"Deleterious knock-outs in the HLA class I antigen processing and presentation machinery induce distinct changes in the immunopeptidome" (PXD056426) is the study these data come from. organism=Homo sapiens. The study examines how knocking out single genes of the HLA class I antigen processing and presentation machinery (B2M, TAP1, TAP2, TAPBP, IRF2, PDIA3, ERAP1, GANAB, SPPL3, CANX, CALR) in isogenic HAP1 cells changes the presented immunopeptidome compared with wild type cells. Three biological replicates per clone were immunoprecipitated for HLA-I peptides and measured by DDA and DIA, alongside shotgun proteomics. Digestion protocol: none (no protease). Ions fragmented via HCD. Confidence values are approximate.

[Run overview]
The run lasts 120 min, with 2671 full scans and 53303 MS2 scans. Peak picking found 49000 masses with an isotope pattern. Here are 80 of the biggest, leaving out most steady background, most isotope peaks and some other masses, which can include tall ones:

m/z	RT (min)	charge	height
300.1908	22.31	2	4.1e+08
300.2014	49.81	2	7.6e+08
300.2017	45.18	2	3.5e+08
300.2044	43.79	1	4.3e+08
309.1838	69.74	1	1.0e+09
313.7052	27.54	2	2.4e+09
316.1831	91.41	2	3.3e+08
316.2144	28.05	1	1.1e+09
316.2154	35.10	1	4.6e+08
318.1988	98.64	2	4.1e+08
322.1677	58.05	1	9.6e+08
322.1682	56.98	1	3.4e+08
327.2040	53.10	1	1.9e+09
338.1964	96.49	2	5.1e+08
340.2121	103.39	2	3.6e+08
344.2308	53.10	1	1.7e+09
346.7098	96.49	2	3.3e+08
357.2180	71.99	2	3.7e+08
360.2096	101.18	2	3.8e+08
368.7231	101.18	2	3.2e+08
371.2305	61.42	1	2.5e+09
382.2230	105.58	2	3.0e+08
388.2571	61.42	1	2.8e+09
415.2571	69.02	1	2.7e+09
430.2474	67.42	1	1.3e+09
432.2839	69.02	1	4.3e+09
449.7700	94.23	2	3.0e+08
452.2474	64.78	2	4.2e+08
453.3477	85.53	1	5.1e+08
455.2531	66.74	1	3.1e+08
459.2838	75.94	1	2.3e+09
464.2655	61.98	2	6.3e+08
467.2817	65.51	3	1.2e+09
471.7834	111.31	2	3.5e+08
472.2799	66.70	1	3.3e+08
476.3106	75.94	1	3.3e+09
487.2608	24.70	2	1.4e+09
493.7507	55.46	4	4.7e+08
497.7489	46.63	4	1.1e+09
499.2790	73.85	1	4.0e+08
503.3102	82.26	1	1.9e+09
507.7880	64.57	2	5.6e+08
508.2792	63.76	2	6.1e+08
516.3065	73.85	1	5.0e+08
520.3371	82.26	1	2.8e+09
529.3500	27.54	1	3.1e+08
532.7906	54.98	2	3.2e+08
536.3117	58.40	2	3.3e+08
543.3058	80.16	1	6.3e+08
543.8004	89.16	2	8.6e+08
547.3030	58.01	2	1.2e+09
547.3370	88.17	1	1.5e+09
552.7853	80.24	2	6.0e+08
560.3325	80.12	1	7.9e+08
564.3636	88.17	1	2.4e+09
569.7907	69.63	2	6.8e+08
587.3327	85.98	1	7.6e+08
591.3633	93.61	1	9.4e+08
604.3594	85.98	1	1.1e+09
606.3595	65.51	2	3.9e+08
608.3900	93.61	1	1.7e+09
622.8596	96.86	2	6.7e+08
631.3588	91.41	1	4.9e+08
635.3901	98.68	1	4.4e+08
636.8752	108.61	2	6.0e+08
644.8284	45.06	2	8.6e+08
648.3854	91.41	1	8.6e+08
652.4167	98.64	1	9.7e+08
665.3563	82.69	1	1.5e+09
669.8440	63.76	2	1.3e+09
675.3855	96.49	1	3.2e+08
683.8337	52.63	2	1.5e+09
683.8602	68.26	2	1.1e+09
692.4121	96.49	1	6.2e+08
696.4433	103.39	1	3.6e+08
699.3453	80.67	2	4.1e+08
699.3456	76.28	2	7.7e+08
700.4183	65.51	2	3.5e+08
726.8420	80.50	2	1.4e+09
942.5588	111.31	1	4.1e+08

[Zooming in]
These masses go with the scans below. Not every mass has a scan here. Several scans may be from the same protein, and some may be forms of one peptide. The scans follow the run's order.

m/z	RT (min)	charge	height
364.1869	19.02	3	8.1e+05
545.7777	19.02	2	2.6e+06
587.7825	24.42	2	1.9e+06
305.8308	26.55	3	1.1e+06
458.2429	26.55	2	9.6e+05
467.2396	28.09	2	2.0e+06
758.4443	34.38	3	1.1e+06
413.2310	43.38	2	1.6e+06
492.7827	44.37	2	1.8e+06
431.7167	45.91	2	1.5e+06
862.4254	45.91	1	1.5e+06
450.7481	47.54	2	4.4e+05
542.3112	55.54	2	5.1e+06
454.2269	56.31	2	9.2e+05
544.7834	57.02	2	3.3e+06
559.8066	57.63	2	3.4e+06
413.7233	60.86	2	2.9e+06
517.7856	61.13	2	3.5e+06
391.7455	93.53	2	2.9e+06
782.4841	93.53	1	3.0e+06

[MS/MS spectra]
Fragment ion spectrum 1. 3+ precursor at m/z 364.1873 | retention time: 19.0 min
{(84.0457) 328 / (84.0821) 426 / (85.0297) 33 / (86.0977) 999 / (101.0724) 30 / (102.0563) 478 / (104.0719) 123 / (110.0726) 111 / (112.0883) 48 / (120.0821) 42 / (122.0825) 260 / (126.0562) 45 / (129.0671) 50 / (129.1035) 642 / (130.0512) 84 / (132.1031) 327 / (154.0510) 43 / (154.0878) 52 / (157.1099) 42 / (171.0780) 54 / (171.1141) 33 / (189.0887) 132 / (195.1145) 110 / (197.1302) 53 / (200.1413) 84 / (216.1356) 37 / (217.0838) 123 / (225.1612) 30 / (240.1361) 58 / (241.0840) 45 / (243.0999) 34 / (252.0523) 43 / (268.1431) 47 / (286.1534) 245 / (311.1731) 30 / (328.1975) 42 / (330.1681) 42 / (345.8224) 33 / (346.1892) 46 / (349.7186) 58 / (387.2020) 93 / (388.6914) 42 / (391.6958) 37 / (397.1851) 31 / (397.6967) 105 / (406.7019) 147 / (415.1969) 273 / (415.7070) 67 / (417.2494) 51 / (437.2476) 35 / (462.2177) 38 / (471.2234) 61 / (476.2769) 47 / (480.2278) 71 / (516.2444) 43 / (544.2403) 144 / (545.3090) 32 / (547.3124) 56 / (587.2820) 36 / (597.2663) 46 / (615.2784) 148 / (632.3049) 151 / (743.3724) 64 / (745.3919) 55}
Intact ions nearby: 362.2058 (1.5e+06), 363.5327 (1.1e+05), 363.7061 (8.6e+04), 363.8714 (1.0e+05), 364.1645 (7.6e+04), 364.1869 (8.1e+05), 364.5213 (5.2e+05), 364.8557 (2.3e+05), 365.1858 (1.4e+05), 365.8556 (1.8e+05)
Proposed peptides:
1) REEEAKSEL - firm
Protein: Translation initiation factor eIF2B subunit delta (EIF2B4, Q9UI10)
Ion assignments: 86.0977 = Imm-L/I; 102.0563 = Imm-E; 84.0821 = Imm-K-NH3; 84.0457 = Imm-E-H2O; 132.1031 = y1; 415.1969 = b3; 286.1534 = b2; 615.2784 = b5; 406.7019 = b7-H2O²⁺; 544.2403 = b4; 387.2020 = a3; 480.2278 = b8²⁺; 415.7070 = b7²⁺; 743.3724 = b6; 471.2234 = b8-H2O²⁺; 547.3124 = y5; 112.0883 = Imm-R-NH3; 476.2769 = y4; 268.1431 = b2-H2O; 597.2663 = b5-H2O; 516.2444 = a4; 330.1681 = y3-H2O; 587.2820 = a5; 397.1851 = b3-H2O

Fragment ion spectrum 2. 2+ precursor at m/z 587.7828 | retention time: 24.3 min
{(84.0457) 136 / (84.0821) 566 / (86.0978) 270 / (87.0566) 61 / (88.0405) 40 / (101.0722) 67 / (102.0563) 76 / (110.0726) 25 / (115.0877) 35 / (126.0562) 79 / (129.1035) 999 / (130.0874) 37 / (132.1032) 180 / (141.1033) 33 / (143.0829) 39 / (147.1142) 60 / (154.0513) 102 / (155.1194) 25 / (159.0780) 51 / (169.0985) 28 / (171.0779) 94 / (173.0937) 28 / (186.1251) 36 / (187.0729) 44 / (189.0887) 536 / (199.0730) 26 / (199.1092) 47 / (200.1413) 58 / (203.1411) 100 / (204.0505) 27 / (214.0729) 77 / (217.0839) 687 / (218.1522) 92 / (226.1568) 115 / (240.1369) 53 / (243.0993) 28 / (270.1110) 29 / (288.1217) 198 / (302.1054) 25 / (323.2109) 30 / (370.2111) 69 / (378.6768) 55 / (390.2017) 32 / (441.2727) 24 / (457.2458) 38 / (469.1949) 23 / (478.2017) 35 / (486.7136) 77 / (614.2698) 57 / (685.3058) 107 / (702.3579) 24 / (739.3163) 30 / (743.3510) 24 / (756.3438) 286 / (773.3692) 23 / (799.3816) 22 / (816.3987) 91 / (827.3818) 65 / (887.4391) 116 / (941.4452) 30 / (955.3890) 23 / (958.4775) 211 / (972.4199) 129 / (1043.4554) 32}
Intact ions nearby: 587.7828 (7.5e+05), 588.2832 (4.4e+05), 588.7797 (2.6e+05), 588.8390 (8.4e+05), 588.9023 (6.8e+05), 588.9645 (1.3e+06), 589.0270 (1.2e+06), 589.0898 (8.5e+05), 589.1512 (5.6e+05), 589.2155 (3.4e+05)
Proposed peptides:
1) SEAANRNNDAL - firm
Protein: Vimentin (VIM, P08670)
Ion assignments: 217.0839 = b2; 189.0887 = a2; 86.0978 = Imm-L/I; 958.4775 = y9; 288.1217 = b3; 132.1032 = y1; 84.0457 = Imm-E-H2O; 972.4199 = b9; 887.4391 = y8; 203.1411 = y2; 816.3987 = y7; 486.7136 = b9²⁺; 102.0563 = Imm-E; 87.0566 = Imm-N; 159.0780 = internal-DA-CO; 187.0729 = internal-DA; 88.0405 = Imm-D; 143.0829 = internal-AA; 478.2017 = b9-NH3²⁺; 115.0877 = internal-AA-CO; 1043.4554 = b10; 941.4452 = y9-NH3; 270.1110 = b3-H2O; 199.0730 = b2-H2O; 743.3510 = b7; 702.3579 = y6; 955.3890 = b9-NH3; 799.3816 = y7-NH3

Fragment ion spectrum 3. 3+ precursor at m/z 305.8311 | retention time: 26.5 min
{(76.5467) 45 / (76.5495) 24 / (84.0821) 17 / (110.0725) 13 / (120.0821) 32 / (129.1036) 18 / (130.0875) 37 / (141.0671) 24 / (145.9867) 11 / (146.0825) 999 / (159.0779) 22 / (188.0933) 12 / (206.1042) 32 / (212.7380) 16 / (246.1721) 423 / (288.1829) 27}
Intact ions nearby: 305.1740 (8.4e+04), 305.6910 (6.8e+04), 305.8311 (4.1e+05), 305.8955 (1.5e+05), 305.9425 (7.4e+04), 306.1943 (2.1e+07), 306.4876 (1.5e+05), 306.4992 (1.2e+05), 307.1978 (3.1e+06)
Proposed peptides:
1) GEFGHIQK - tentative
Protein: CCHC-type zinc finger nucleic acid binding protein (CNBP, P62633), if the peptide is right
Ion assignments: 130.0875 = y1-NH3; 120.0821 = Imm-F; 159.0779 = a2; 129.1036 = y1-H2O; 84.0821 = Imm-K-NH3; 110.0725 = Imm-H

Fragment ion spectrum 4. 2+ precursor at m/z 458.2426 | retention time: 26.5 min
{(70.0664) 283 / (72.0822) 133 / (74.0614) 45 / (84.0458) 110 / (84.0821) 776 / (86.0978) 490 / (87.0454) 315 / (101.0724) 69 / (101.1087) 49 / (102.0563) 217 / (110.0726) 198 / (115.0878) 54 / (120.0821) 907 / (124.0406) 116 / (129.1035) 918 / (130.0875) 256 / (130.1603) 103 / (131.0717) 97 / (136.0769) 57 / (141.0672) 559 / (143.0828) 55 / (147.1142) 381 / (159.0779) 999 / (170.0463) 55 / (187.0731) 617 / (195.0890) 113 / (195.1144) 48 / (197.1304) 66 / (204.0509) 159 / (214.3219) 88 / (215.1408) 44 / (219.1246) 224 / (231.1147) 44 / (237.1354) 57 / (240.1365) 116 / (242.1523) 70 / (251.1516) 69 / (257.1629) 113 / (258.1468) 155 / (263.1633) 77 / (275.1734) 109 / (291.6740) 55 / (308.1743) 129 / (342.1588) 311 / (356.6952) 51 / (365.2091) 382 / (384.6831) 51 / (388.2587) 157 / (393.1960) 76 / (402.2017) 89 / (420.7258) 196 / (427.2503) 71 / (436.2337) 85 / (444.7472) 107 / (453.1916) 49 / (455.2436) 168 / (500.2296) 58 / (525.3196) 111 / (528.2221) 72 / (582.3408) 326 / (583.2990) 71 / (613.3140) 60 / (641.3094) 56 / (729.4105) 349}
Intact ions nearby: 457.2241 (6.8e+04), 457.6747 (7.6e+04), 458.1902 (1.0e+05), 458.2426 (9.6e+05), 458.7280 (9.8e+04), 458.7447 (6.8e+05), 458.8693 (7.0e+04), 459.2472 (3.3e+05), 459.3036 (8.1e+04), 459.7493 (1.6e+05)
Proposed peptides:
1) GEFGHIQK - firm
Protein: CCHC-type zinc finger nucleic acid binding protein (CNBP, P62633)
Ion assignments: 159.0779 = a2; 129.1035 = y1-H2O; 120.0821 = Imm-F; 84.0821 = Imm-K-NH3; 187.0731 = b2; 86.0978 = Imm-L/I; 365.2091 = y6²⁺; 147.1142 = y1; 729.4105 = y6; 582.3408 = y5; 342.1588 = internal-FGH; 130.0875 = y1-NH3; 102.0563 = Imm-E; 110.0726 = Imm-H; 420.7258 = y7-H2O²⁺; 455.2436 = internal-FGHI; 388.2587 = y3; 258.1468 = y2-NH3; 308.1743 = internal-GHI; 195.0890 = internal-GH; 257.1629 = y2-H2O; 525.3196 = y4; 84.0458 = Imm-E-H2O; 275.1734 = y2; 436.2337 = internal-GHIQ; 263.1633 = y4²⁺; 528.2221 = b5; 242.1523 = internal-IQ; 251.1516 = internal-HI; 101.0724 = Imm-Q; 613.3140 = a6; 500.2296 = a5; 641.3094 = b6; 291.6740 = y5²⁺; 356.6952 = y6-NH3²⁺; 101.1087 = Imm-K

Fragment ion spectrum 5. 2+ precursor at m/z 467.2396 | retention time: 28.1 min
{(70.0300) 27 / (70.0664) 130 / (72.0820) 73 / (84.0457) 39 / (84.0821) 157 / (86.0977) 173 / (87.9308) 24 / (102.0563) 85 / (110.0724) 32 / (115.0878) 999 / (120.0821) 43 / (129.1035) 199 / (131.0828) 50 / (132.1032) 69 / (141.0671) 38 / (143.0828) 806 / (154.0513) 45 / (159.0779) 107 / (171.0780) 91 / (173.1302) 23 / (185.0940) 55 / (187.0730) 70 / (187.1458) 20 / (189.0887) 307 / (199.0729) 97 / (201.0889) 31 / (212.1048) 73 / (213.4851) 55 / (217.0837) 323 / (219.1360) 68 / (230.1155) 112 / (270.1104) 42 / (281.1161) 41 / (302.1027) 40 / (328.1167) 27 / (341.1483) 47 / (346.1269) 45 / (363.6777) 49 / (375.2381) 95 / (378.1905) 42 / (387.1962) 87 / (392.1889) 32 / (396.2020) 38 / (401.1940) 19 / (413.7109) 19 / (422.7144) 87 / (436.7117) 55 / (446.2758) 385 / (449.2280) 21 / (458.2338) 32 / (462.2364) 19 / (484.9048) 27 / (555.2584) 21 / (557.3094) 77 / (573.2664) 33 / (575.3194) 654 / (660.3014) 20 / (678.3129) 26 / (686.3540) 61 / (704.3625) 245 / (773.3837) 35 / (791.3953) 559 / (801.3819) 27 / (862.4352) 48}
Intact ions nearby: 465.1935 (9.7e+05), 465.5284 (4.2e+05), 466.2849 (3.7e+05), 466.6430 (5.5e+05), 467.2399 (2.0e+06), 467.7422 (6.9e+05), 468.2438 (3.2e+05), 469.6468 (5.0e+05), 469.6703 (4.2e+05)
Proposed peptides:
1) AASEEARSL - firm
Protein: cAMP-dependent protein kinase type I-alpha regulatory subunit (PRKAR1A, P10644)
Ion assignments: 115.0878 = a2; 143.0828 = b2; 575.3194 = y5; 791.3953 = y7; 446.2758 = y4; 217.0837 = internal-SE; 189.0887 = internal-SE-CO; 704.3625 = y6; 86.0977 = Imm-L/I; 230.1155 = b3; 159.0779 = internal-AS; 199.0729 = internal-SE-H2O; 375.2381 = y3; 387.1962 = y7-H2O²⁺; 422.7144 = y8-H2O²⁺; 102.0563 = Imm-E; 557.3094 = y5-H2O; 212.1048 = b3-H2O; 132.1032 = y1; 219.1360 = y2; 686.3540 = y6-H2O; 131.0828 = internal-AS-CO; 862.4352 = y8; 341.1483 = b4-H2O; 346.1269 = internal-SEE; 84.0457 = Imm-E-H2O; 396.2020 = y7²⁺; 141.0671 = internal-AS-H2O; 773.3837 = y7-H2O; 458.2338 = prec-H2O²⁺; 201.0889 = internal-EA; 328.1167 = internal-SEE-H2O

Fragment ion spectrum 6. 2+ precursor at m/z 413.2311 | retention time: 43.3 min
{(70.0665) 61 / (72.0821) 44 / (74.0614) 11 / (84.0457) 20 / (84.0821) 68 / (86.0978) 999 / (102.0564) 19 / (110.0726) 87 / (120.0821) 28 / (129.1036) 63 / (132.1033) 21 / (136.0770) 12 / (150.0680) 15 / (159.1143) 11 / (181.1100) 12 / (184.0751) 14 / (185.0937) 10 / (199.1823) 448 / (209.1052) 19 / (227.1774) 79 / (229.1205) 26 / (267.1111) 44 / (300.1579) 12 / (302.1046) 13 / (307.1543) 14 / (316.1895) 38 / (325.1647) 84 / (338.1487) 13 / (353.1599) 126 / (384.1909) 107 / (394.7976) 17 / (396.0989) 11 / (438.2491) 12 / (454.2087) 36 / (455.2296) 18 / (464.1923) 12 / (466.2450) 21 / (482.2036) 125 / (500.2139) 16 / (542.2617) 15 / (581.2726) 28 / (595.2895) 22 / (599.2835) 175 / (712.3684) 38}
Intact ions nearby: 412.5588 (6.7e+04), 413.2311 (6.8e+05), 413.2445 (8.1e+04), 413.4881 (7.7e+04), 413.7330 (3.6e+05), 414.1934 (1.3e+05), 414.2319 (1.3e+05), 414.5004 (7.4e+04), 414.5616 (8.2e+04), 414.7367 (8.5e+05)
Proposed peptides:
1) LLGSAHEV - good
Protein: Spectrin alpha chain, non-erythrocytic 1 (SPTAN1, Q13813)
Ion assignments: 86.0978 = Imm-L/I; 199.1823 = a2; 599.2835 = y6; 353.1599 = internal-GSAH; 384.1909 = y3; 110.0726 = Imm-H; 227.1774 = b2; 72.0821 = Imm-V; 267.1111 = internal-HE; 712.3684 = y7; 581.2726 = y6-H2O; 229.1205 = y2-H2O; 84.0457 = Imm-E-H2O; 209.1052 = internal-AH; 102.0564 = Imm-E; 455.2296 = y4; 542.2617 = y5; 338.1487 = internal-AHE; 181.1100 = internal-AH-CO

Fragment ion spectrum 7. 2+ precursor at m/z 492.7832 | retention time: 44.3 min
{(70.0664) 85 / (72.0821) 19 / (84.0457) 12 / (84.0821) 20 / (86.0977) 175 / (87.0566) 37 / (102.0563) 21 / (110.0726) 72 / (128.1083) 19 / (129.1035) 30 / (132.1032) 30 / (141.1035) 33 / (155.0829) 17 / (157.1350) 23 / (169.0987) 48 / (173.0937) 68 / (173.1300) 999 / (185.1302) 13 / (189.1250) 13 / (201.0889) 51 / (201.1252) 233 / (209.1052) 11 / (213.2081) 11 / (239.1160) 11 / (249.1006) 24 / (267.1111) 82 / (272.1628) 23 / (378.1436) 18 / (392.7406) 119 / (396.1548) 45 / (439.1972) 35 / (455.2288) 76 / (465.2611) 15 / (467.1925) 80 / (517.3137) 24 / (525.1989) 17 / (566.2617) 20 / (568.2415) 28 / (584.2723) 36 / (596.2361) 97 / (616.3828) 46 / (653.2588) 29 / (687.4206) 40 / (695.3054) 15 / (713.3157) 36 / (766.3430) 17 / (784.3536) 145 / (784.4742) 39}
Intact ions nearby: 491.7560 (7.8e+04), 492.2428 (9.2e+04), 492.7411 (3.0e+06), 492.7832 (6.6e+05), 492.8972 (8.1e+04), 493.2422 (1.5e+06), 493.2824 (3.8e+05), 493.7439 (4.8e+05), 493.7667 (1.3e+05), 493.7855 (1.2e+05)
Proposed peptides:
1) AEPAVQRTL - firm
Protein: CD99 antigen (CD99, P14209)
Ion assignments: 86.0977 = Imm-L/I; 392.7406 = y7²⁺; 70.0664 = Imm-P; 173.0937 = a2; 201.0889 = b2; 616.3828 = y5; 687.4206 = y6; 784.4742 = y7; 132.1032 = y1; 517.3137 = y4; 102.0563 = Imm-E; 72.0821 = Imm-V; 84.0457 = Imm-E-H2O

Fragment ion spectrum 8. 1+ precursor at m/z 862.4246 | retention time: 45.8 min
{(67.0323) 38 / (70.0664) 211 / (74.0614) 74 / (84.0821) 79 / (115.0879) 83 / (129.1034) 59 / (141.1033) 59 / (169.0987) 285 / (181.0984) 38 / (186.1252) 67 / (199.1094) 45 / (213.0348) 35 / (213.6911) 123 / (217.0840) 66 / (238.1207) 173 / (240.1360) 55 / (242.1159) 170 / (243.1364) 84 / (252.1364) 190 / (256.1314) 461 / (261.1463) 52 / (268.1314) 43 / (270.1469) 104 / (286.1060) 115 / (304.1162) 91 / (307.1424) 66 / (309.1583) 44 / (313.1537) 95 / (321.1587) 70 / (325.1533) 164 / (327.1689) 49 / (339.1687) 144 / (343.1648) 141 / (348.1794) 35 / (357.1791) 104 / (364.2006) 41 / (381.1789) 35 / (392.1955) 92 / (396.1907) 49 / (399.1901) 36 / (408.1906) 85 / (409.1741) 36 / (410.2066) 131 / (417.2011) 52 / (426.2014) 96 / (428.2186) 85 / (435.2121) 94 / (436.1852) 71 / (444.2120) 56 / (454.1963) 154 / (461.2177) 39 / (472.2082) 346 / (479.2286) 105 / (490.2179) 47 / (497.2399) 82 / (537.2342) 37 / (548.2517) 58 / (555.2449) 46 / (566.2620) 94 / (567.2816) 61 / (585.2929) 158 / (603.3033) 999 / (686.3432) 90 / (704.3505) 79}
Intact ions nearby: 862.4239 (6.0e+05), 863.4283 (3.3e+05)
Proposed peptides:
1) ASTPASSEL - firm
Protein: Claspin (CLSPN, Q9HAW4)
Ion assignments: 603.3033 = y6; 256.1314 = internal-PAS; 472.2082 = internal-PASSE; 70.0664 = Imm-P; 252.1364 = internal-TPA-H2O; 238.1207 = internal-PAS-H2O; 585.2929 = y6-H2O; 339.1687 = b4-H2O; 343.1648 = internal-PASS; 410.2066 = b5-H2O; 286.1060 = internal-SSE-H2O; 270.1469 = internal-TPA; 357.1791 = b4; 435.2121 = y4; 304.1162 = internal-SSE; 686.3432 = y7-H2O; 428.2186 = b5; 243.1364 = y2-H2O; 497.2399 = b6-H2O; 704.3505 = y7; 74.0614 = Imm-T; 417.2011 = y4-H2O; 261.1463 = y2; 348.1794 = y3

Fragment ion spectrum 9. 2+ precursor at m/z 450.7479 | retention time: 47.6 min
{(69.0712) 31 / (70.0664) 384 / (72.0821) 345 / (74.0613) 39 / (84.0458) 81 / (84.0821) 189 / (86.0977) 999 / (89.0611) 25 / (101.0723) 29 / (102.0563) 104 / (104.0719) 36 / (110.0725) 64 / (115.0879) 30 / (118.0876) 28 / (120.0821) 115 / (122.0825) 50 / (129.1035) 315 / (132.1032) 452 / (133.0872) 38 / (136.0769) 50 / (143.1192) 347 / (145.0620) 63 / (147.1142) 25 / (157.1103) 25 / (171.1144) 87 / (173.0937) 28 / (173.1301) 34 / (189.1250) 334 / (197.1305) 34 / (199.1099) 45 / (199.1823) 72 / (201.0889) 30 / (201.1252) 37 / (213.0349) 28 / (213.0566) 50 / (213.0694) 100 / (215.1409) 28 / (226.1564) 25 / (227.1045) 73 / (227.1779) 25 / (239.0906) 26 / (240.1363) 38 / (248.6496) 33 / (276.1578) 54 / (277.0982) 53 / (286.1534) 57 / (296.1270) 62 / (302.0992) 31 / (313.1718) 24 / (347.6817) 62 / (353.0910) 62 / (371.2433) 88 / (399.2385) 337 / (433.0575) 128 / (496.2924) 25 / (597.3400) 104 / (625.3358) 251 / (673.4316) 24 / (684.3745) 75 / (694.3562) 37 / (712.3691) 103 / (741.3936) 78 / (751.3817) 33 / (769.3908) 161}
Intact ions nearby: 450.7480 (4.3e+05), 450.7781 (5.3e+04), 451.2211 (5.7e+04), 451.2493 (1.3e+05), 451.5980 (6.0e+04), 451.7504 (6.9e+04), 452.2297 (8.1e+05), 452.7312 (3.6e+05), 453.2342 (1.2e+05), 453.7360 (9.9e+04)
Proposed peptides:
1) RELPESGI - firm
Protein: Translation initiation factor eIF2B subunit delta (EIF2B4, Q9UI10)
Ion assignments: 86.0977 = Imm-L/I; 132.1032 = y1; 70.0664 = Imm-P; 399.2385 = b3; 189.1250 = y2; 625.3358 = b5; 769.3908 = b7; 102.0563 = Imm-E; 597.3400 = a5; 712.3691 = b6; 371.2433 = a3; 171.1144 = y2-H2O; 84.0458 = Imm-E-H2O; 741.3936 = a7; 684.3745 = a6; 227.1045 = internal-PE; 145.0620 = internal-SG; 347.6817 = b6-H2O²⁺; 286.1534 = b2; 276.1578 = y3; 199.1099 = internal-PE-CO; 240.1363 = b4-NH3²⁺; 694.3562 = b6-H2O; 751.3817 = b7-H2O; 248.6496 = b4²⁺; 496.2924 = b4; 313.1718 = b5²⁺

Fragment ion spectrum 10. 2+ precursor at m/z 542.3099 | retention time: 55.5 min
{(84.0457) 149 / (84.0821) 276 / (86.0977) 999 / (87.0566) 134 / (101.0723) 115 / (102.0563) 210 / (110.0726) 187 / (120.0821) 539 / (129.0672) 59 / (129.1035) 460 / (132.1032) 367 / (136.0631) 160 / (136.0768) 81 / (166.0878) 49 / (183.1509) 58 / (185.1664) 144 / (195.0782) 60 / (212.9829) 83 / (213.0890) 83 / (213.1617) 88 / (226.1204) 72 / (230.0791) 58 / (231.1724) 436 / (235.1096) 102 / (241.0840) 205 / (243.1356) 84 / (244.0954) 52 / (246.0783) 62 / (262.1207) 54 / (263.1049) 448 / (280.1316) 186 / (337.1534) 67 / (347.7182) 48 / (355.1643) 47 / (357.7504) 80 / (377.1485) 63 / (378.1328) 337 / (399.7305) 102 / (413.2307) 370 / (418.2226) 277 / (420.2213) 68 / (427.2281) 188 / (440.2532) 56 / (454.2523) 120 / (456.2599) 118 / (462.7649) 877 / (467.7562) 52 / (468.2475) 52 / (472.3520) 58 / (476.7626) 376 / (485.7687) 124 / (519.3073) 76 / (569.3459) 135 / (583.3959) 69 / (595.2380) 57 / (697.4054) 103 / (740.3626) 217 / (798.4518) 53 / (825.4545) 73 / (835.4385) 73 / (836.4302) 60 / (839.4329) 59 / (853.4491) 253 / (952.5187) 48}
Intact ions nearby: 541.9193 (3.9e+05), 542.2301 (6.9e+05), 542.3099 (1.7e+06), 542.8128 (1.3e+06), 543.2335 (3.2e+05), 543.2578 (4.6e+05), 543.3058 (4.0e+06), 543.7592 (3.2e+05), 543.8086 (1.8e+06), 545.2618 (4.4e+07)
Proposed peptides:
1) (-17.03)-QEENKKIVL - firm
Protein: Threonylcarbamoyladenosine tRNA methylthiotransferase (CDKAL1, Q5VV42)
Ion assignments: 86.0977 = Imm-L/I; 231.1724 = y2; 476.7626 = b8²⁺; 132.1032 = y1; 418.2226 = b7-H2O²⁺; 84.0821 = Imm-K-NH3; 853.4491 = b7; 740.3626 = b6; 102.0563 = Imm-E; 241.0840 = b2; 427.2281 = b7²⁺; 84.0457 = a1; 87.0566 = Imm-N; 101.0723 = Imm-Q; 213.1617 = y2-H2O; 213.0890 = a2; 357.7504 = y6²⁺; 825.4545 = a7; 835.4385 = b7-H2O; 836.4302 = b7-NH3; 472.3520 = y4; 595.2380 = b5-NH3; 467.7562 = b8-H2O²⁺; 468.2475 = b8-NH3²⁺; 952.5187 = b8

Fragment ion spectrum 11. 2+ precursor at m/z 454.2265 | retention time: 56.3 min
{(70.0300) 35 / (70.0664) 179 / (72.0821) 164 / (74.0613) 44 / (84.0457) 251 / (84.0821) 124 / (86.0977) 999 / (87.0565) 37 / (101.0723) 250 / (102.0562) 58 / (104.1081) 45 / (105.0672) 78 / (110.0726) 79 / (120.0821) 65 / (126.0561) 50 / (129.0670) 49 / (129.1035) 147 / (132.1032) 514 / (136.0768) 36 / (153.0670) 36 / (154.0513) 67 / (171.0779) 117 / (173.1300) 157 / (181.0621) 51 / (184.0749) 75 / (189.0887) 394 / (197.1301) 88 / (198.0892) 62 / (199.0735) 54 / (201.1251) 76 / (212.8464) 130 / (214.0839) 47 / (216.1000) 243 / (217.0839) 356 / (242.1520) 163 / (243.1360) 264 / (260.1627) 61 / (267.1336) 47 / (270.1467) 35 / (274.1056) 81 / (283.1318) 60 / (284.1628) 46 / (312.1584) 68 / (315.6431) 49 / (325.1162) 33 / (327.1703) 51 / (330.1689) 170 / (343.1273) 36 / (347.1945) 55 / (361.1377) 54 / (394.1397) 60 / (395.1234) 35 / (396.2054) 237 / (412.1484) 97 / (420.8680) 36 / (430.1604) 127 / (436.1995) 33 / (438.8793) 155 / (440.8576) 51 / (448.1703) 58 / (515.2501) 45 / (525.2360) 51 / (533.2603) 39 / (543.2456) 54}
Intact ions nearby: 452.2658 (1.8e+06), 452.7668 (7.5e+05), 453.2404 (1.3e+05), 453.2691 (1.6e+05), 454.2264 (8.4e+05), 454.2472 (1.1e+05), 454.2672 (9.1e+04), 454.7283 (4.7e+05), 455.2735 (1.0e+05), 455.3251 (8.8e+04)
Proposed peptides:
1) SEGSSISQL - firm
Protein: Ribosomal RNA processing protein 1 homolog B (RRP1B, Q14684)
Ion assignments: 86.0977 = Imm-L/I; 132.1032 = y1; 189.0887 = a2; 217.0839 = b2; 243.1360 = y2-NH3; 84.0457 = Imm-E-H2O; 101.0723 = Imm-Q; 216.1000 = internal-SQ; 330.1689 = y3-NH3; 242.1520 = y2-H2O; 173.1300 = internal-SI-CO; 430.1604 = b5-H2O; 274.1056 = b3; 201.1251 = internal-SI; 198.0892 = internal-SQ-H2O; 260.1627 = y2; 102.0562 = Imm-E; 448.1703 = b5; 347.1945 = y3; 199.0735 = b2-H2O; 543.2456 = b6-H2O; 361.1377 = b4; 343.1273 = b4-H2O

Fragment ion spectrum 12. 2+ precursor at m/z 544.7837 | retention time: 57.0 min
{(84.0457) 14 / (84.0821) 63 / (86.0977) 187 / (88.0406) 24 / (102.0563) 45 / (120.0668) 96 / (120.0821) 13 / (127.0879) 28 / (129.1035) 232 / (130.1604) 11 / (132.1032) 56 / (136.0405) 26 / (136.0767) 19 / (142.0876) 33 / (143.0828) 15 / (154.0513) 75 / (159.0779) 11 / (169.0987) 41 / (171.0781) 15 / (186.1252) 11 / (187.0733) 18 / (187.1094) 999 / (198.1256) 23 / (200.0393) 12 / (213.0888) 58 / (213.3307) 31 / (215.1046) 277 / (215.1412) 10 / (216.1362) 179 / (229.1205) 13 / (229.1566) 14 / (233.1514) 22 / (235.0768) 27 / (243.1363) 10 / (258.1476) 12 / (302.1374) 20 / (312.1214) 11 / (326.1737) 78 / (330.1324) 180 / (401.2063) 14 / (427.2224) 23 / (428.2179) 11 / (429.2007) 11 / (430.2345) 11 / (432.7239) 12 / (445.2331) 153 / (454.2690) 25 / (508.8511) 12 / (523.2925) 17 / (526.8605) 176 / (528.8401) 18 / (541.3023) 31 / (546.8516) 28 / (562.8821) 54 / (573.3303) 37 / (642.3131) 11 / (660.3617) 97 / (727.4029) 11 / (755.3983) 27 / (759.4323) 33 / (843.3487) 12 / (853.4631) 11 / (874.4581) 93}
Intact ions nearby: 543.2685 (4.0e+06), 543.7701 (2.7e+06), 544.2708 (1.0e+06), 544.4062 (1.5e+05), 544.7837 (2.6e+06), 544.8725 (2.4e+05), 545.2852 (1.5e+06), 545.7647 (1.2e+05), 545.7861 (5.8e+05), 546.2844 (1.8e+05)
Proposed peptides:
1) DVDVSKPDLT - firm
Protein: Vimentin (VIM, P08670)
Ion assignments: 187.1094 = a2; 215.1046 = b2; 86.0977 = Imm-L/I; 330.1324 = b3; 216.1362 = internal-SK; 445.2331 = y4; 660.3617 = y6; 120.0668 = y1; 874.4581 = y8; 326.1737 = internal-PDL; 84.0821 = Imm-K-NH3; 213.0888 = internal-PD; 102.0563 = y1-H2O; 573.3303 = y5; 759.4323 = y7; 454.2690 = internal-KPDL; 88.0406 = a1; 427.2224 = y4-H2O; 198.1256 = internal-SK-H2O; 233.1514 = y2; 302.1374 = a3; 401.2063 = a4; 229.1205 = internal-DL; 312.1214 = b3-H2O; 428.2179 = internal-SKPD; 430.2345 = internal-DVSK; 429.2007 = b4; 215.1412 = y2-H2O

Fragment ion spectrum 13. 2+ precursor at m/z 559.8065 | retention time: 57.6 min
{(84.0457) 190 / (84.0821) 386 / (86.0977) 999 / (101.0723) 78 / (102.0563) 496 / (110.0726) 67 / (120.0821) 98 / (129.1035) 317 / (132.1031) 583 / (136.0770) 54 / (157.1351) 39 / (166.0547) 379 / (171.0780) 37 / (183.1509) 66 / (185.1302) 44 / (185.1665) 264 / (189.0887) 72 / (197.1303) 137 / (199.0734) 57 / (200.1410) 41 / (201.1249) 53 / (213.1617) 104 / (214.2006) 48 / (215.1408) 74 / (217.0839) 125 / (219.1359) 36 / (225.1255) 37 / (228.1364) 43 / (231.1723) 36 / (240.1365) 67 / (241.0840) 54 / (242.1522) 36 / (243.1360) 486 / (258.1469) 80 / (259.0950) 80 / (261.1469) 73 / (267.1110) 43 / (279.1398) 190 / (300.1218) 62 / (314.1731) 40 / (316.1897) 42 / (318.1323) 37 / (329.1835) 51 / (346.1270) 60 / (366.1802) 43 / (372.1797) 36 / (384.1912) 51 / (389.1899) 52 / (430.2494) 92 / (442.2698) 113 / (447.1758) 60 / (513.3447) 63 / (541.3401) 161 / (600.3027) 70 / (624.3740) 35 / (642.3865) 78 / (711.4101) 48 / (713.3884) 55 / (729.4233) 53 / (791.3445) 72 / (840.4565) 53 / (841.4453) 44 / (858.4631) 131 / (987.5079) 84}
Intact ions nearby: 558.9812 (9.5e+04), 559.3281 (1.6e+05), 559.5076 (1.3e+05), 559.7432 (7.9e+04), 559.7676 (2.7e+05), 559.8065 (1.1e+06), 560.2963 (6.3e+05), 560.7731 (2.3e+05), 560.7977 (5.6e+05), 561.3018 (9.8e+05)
Proposed peptides:
1) KEAIVTSEEL - firm
Protein: Spectrin alpha chain, non-erythrocytic 1 (SPTAN1, Q13813)
Ion assignments: 86.0977 = Imm-L/I; 132.1031 = y1; 102.0563 = Imm-E; 243.1360 = y2-H2O; 84.0821 = Imm-K-NH3; 185.1665 = internal-IV-CO; 84.0457 = Imm-E-H2O; 541.3401 = b5; 858.4631 = b8; 217.0839 = internal-SE; 442.2698 = b4; 213.1617 = internal-IV; 987.5079 = b9; 258.1469 = b2; 259.0950 = internal-EE; 642.3865 = b6; 261.1469 = y2; 189.0887 = internal-TS; 240.1365 = b2-H2O; 513.3447 = a5; 300.1218 = internal-TSE-H2O; 346.1270 = internal-SEE; 447.1758 = internal-TSEE; 199.0734 = internal-SE-H2O; 241.0840 = internal-EE-H2O; 201.1249 = internal-VT; 840.4565 = b8-H2O; 729.4233 = b7; 329.1835 = b3; 711.4101 = b7-H2O; 185.1302 = internal-AI; 841.4453 = b8-NH3; 314.1731 = internal-EAI; 157.1351 = internal-AI-CO; 171.0780 = internal-TS-H2O; 318.1323 = internal-TSE; 372.1797 = y3-H2O; 624.3740 = b6-H2O

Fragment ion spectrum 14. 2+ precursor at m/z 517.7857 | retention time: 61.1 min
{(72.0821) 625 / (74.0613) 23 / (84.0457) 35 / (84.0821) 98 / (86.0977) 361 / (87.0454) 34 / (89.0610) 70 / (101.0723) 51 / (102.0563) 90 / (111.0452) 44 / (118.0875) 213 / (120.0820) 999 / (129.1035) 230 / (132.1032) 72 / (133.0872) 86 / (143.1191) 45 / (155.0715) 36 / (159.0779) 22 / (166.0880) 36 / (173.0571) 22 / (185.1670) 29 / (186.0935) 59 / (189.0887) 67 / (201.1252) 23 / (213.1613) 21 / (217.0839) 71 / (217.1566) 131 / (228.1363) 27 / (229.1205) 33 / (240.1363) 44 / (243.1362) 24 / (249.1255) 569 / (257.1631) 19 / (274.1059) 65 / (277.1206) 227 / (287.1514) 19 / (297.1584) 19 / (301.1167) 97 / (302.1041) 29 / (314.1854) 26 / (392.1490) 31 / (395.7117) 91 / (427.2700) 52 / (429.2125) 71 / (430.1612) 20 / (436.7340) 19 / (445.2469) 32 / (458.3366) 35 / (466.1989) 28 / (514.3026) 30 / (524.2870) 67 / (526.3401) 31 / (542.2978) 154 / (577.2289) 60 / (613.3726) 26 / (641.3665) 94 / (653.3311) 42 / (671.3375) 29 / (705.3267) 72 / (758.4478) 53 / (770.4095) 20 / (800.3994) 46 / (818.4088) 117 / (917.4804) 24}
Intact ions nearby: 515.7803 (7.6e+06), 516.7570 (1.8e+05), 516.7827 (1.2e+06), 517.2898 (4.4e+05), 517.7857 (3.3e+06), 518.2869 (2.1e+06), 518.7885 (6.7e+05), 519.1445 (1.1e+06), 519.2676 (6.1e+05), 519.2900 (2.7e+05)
Proposed peptides:
1) FEDGQKIVV - firm
Protein: cAMP-dependent protein kinase type I-alpha regulatory subunit (PRKAR1A, P10644)
Ion assignments: 120.0820 = Imm-F; 72.0821 = Imm-V; 249.1255 = a2; 86.0977 = Imm-L/I; 277.1206 = b2; 118.0875 = y1; 217.1566 = y2; 818.4088 = b7; 84.0821 = Imm-K-NH3; 301.1167 = internal-DGQ; 102.0563 = Imm-E; 705.3267 = b6; 429.2125 = internal-DGQK; 577.2289 = b5; 758.4478 = y7; 427.2700 = internal-GQKI; 101.0723 = Imm-Q; 800.3994 = b7-H2O; 458.3366 = y4; 84.0457 = Imm-E-H2O; 392.1490 = b3; 185.1670 = internal-IV-CO; 302.1041 = internal-EDG; 314.1854 = internal-GQK; 917.4804 = b8; 173.0571 = internal-DG; 213.1613 = internal-IV; 430.1612 = internal-EDGQ; 257.1631 = internal-QK

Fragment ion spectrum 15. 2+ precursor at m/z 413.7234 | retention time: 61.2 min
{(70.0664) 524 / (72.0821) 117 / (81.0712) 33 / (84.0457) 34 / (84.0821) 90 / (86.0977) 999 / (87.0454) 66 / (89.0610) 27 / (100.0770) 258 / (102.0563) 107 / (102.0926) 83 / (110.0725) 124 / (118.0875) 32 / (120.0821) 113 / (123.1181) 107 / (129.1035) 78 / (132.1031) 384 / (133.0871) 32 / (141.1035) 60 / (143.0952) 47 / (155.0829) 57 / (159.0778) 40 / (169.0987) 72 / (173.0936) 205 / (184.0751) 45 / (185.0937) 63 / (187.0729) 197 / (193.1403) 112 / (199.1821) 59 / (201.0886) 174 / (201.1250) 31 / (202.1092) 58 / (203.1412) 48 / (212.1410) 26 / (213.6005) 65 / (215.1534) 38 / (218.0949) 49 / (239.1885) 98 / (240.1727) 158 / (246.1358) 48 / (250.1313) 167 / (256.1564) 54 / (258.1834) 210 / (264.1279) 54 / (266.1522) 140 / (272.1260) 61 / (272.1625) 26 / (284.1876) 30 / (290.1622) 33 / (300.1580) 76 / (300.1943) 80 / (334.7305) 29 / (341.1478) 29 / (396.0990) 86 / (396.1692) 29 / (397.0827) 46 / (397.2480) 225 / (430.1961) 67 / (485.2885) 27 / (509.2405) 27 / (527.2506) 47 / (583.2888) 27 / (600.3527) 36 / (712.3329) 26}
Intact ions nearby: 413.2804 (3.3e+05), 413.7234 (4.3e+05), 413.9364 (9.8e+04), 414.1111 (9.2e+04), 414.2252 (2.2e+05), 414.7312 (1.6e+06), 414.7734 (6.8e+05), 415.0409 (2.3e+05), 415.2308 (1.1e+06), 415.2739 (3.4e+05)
Proposed peptides:
1) AEAASPPAL - fair
2) VDSGAPPAL - speculative
The evidence is split between these peptides.
Protein: E3 ubiquitin-protein ligase RNFT2 (RNFT2, Q96EX2), if the peptide is right
Ion assignments, taking the likeliest candidate: 86.0977 = Imm-L/I; 70.0664 = Imm-P; 132.1031 = y1; 397.2480 = y4; 173.0936 = a2; 201.0886 = b2; 266.1522 = internal-PPA; 102.0563 = Imm-E; 300.1943 = y3; 169.0987 = internal-PA; 430.1961 = b5; 185.0937 = internal-SP; 272.1260 = b3; 141.1035 = internal-PA-CO; 203.1412 = y2; 527.2506 = b6; 159.0778 = internal-AS; 84.0457 = Imm-E-H2O; 509.2405 = b6-H2O

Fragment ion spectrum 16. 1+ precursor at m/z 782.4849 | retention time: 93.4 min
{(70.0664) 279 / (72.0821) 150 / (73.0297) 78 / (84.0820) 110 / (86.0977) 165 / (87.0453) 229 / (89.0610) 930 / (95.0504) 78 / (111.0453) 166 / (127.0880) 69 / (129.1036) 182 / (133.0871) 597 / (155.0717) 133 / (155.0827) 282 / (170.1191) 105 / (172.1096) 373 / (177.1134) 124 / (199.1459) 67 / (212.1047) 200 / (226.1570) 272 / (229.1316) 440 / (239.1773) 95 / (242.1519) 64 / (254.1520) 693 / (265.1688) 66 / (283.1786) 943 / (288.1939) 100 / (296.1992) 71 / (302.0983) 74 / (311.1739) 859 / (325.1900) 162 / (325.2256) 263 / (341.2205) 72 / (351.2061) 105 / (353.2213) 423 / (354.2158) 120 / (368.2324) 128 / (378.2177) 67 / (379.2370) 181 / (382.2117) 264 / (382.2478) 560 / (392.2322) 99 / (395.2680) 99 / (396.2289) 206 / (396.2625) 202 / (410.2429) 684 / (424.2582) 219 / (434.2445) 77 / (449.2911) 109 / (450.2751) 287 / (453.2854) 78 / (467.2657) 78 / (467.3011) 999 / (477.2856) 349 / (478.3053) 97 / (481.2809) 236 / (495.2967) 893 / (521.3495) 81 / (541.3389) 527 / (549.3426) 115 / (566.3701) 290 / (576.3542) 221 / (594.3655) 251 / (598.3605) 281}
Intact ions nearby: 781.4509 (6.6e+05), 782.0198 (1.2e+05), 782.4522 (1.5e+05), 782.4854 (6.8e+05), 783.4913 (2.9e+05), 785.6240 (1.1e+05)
Proposed peptides:
1) ALGPGVVGI - firm
Protein: Gamma-secretase subunit APH-1A (APH1A, Q96BI3)
Ion assignments: 467.3011 = a6; 495.2967 = b6; 311.1739 = internal-GPGV; 254.1520 = internal-PGV; 410.2429 = internal-PGVVG; 541.3389 = y6; 353.2213 = internal-PGVV; 477.2856 = b6-H2O; 566.3701 = a7; 598.3605 = y7; 70.0664 = Imm-P; 594.3655 = b7; 576.3542 = b7-H2O; 396.2289 = b5; 212.1047 = internal-GPG; 86.0977 = Imm-L/I; 325.1900 = internal-LGPG; 72.0821 = Imm-V; 368.2324 = a5; 288.1939 = y3; 378.2177 = b5-H2O; 242.1519 = b3

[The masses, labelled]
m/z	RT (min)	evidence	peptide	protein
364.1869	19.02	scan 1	REEEAKSEL	EIF2B4
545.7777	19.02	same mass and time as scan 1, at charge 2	REEEAKSEL	EIF2B4
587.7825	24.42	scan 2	SEAANRNNDAL	VIM
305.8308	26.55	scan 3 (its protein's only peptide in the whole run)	GEFGHIQK (uncertain)	CNBP, if the peptide is right (rests on one peptide)
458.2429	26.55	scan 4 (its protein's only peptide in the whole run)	GEFGHIQK	CNBP (rests on one peptide)
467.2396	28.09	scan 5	AASEEARSL	PRKAR1A
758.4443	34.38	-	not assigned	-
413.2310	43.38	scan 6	LLGSAHEV	SPTAN1
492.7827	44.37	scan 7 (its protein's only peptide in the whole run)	AEPAVQRTL	CD99 (rests on one peptide)
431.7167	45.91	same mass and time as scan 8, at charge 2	ASTPASSEL	CLSPN
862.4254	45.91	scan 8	ASTPASSEL	CLSPN
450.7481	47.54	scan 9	RELPESGI	EIF2B4
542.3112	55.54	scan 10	(-17.03)-QEENKKIVL	CDKAL1
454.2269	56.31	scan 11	SEGSSISQL	RRP1B
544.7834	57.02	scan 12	DVDVSKPDLT	VIM
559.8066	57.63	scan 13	KEAIVTSEEL	SPTAN1
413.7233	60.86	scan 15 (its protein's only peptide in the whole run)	AEAASPPAL (uncertain)	RNFT2, if the peptide is right (rests on one peptide)
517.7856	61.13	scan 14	FEDGQKIVV	PRKAR1A
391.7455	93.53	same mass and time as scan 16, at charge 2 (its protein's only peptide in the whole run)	ALGPGVVGI	APH1A (rests on one peptide)
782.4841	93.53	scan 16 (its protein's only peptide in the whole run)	ALGPGVVGI	APH1A (rests on one peptide)

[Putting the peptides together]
- Scans 1 and 9: 2 peptides of Translation initiation factor eIF2B subunit delta (EIF2B4, Q9UI10). These scans cover residues 75-82 and 292-300 of its 523 residues.
- Scans 2 and 12: 2 peptides of Vimentin (VIM, P08670). These scans cover residues 257-266 and 299-309 of its 466 residues.
- Scans 5 and 14: 2 peptides of cAMP-dependent protein kinase type I-alpha regulatory subunit (PRKAR1A, P10644). These scans cover residues 7-15 and 276-284 of its 381 residues.
- Scans 6 and 13: 2 peptides of Spectrin alpha chain, non-erythrocytic 1 (SPTAN1, Q13813). These scans cover residues 168-177 and 1228-1235 of its 2472 residues.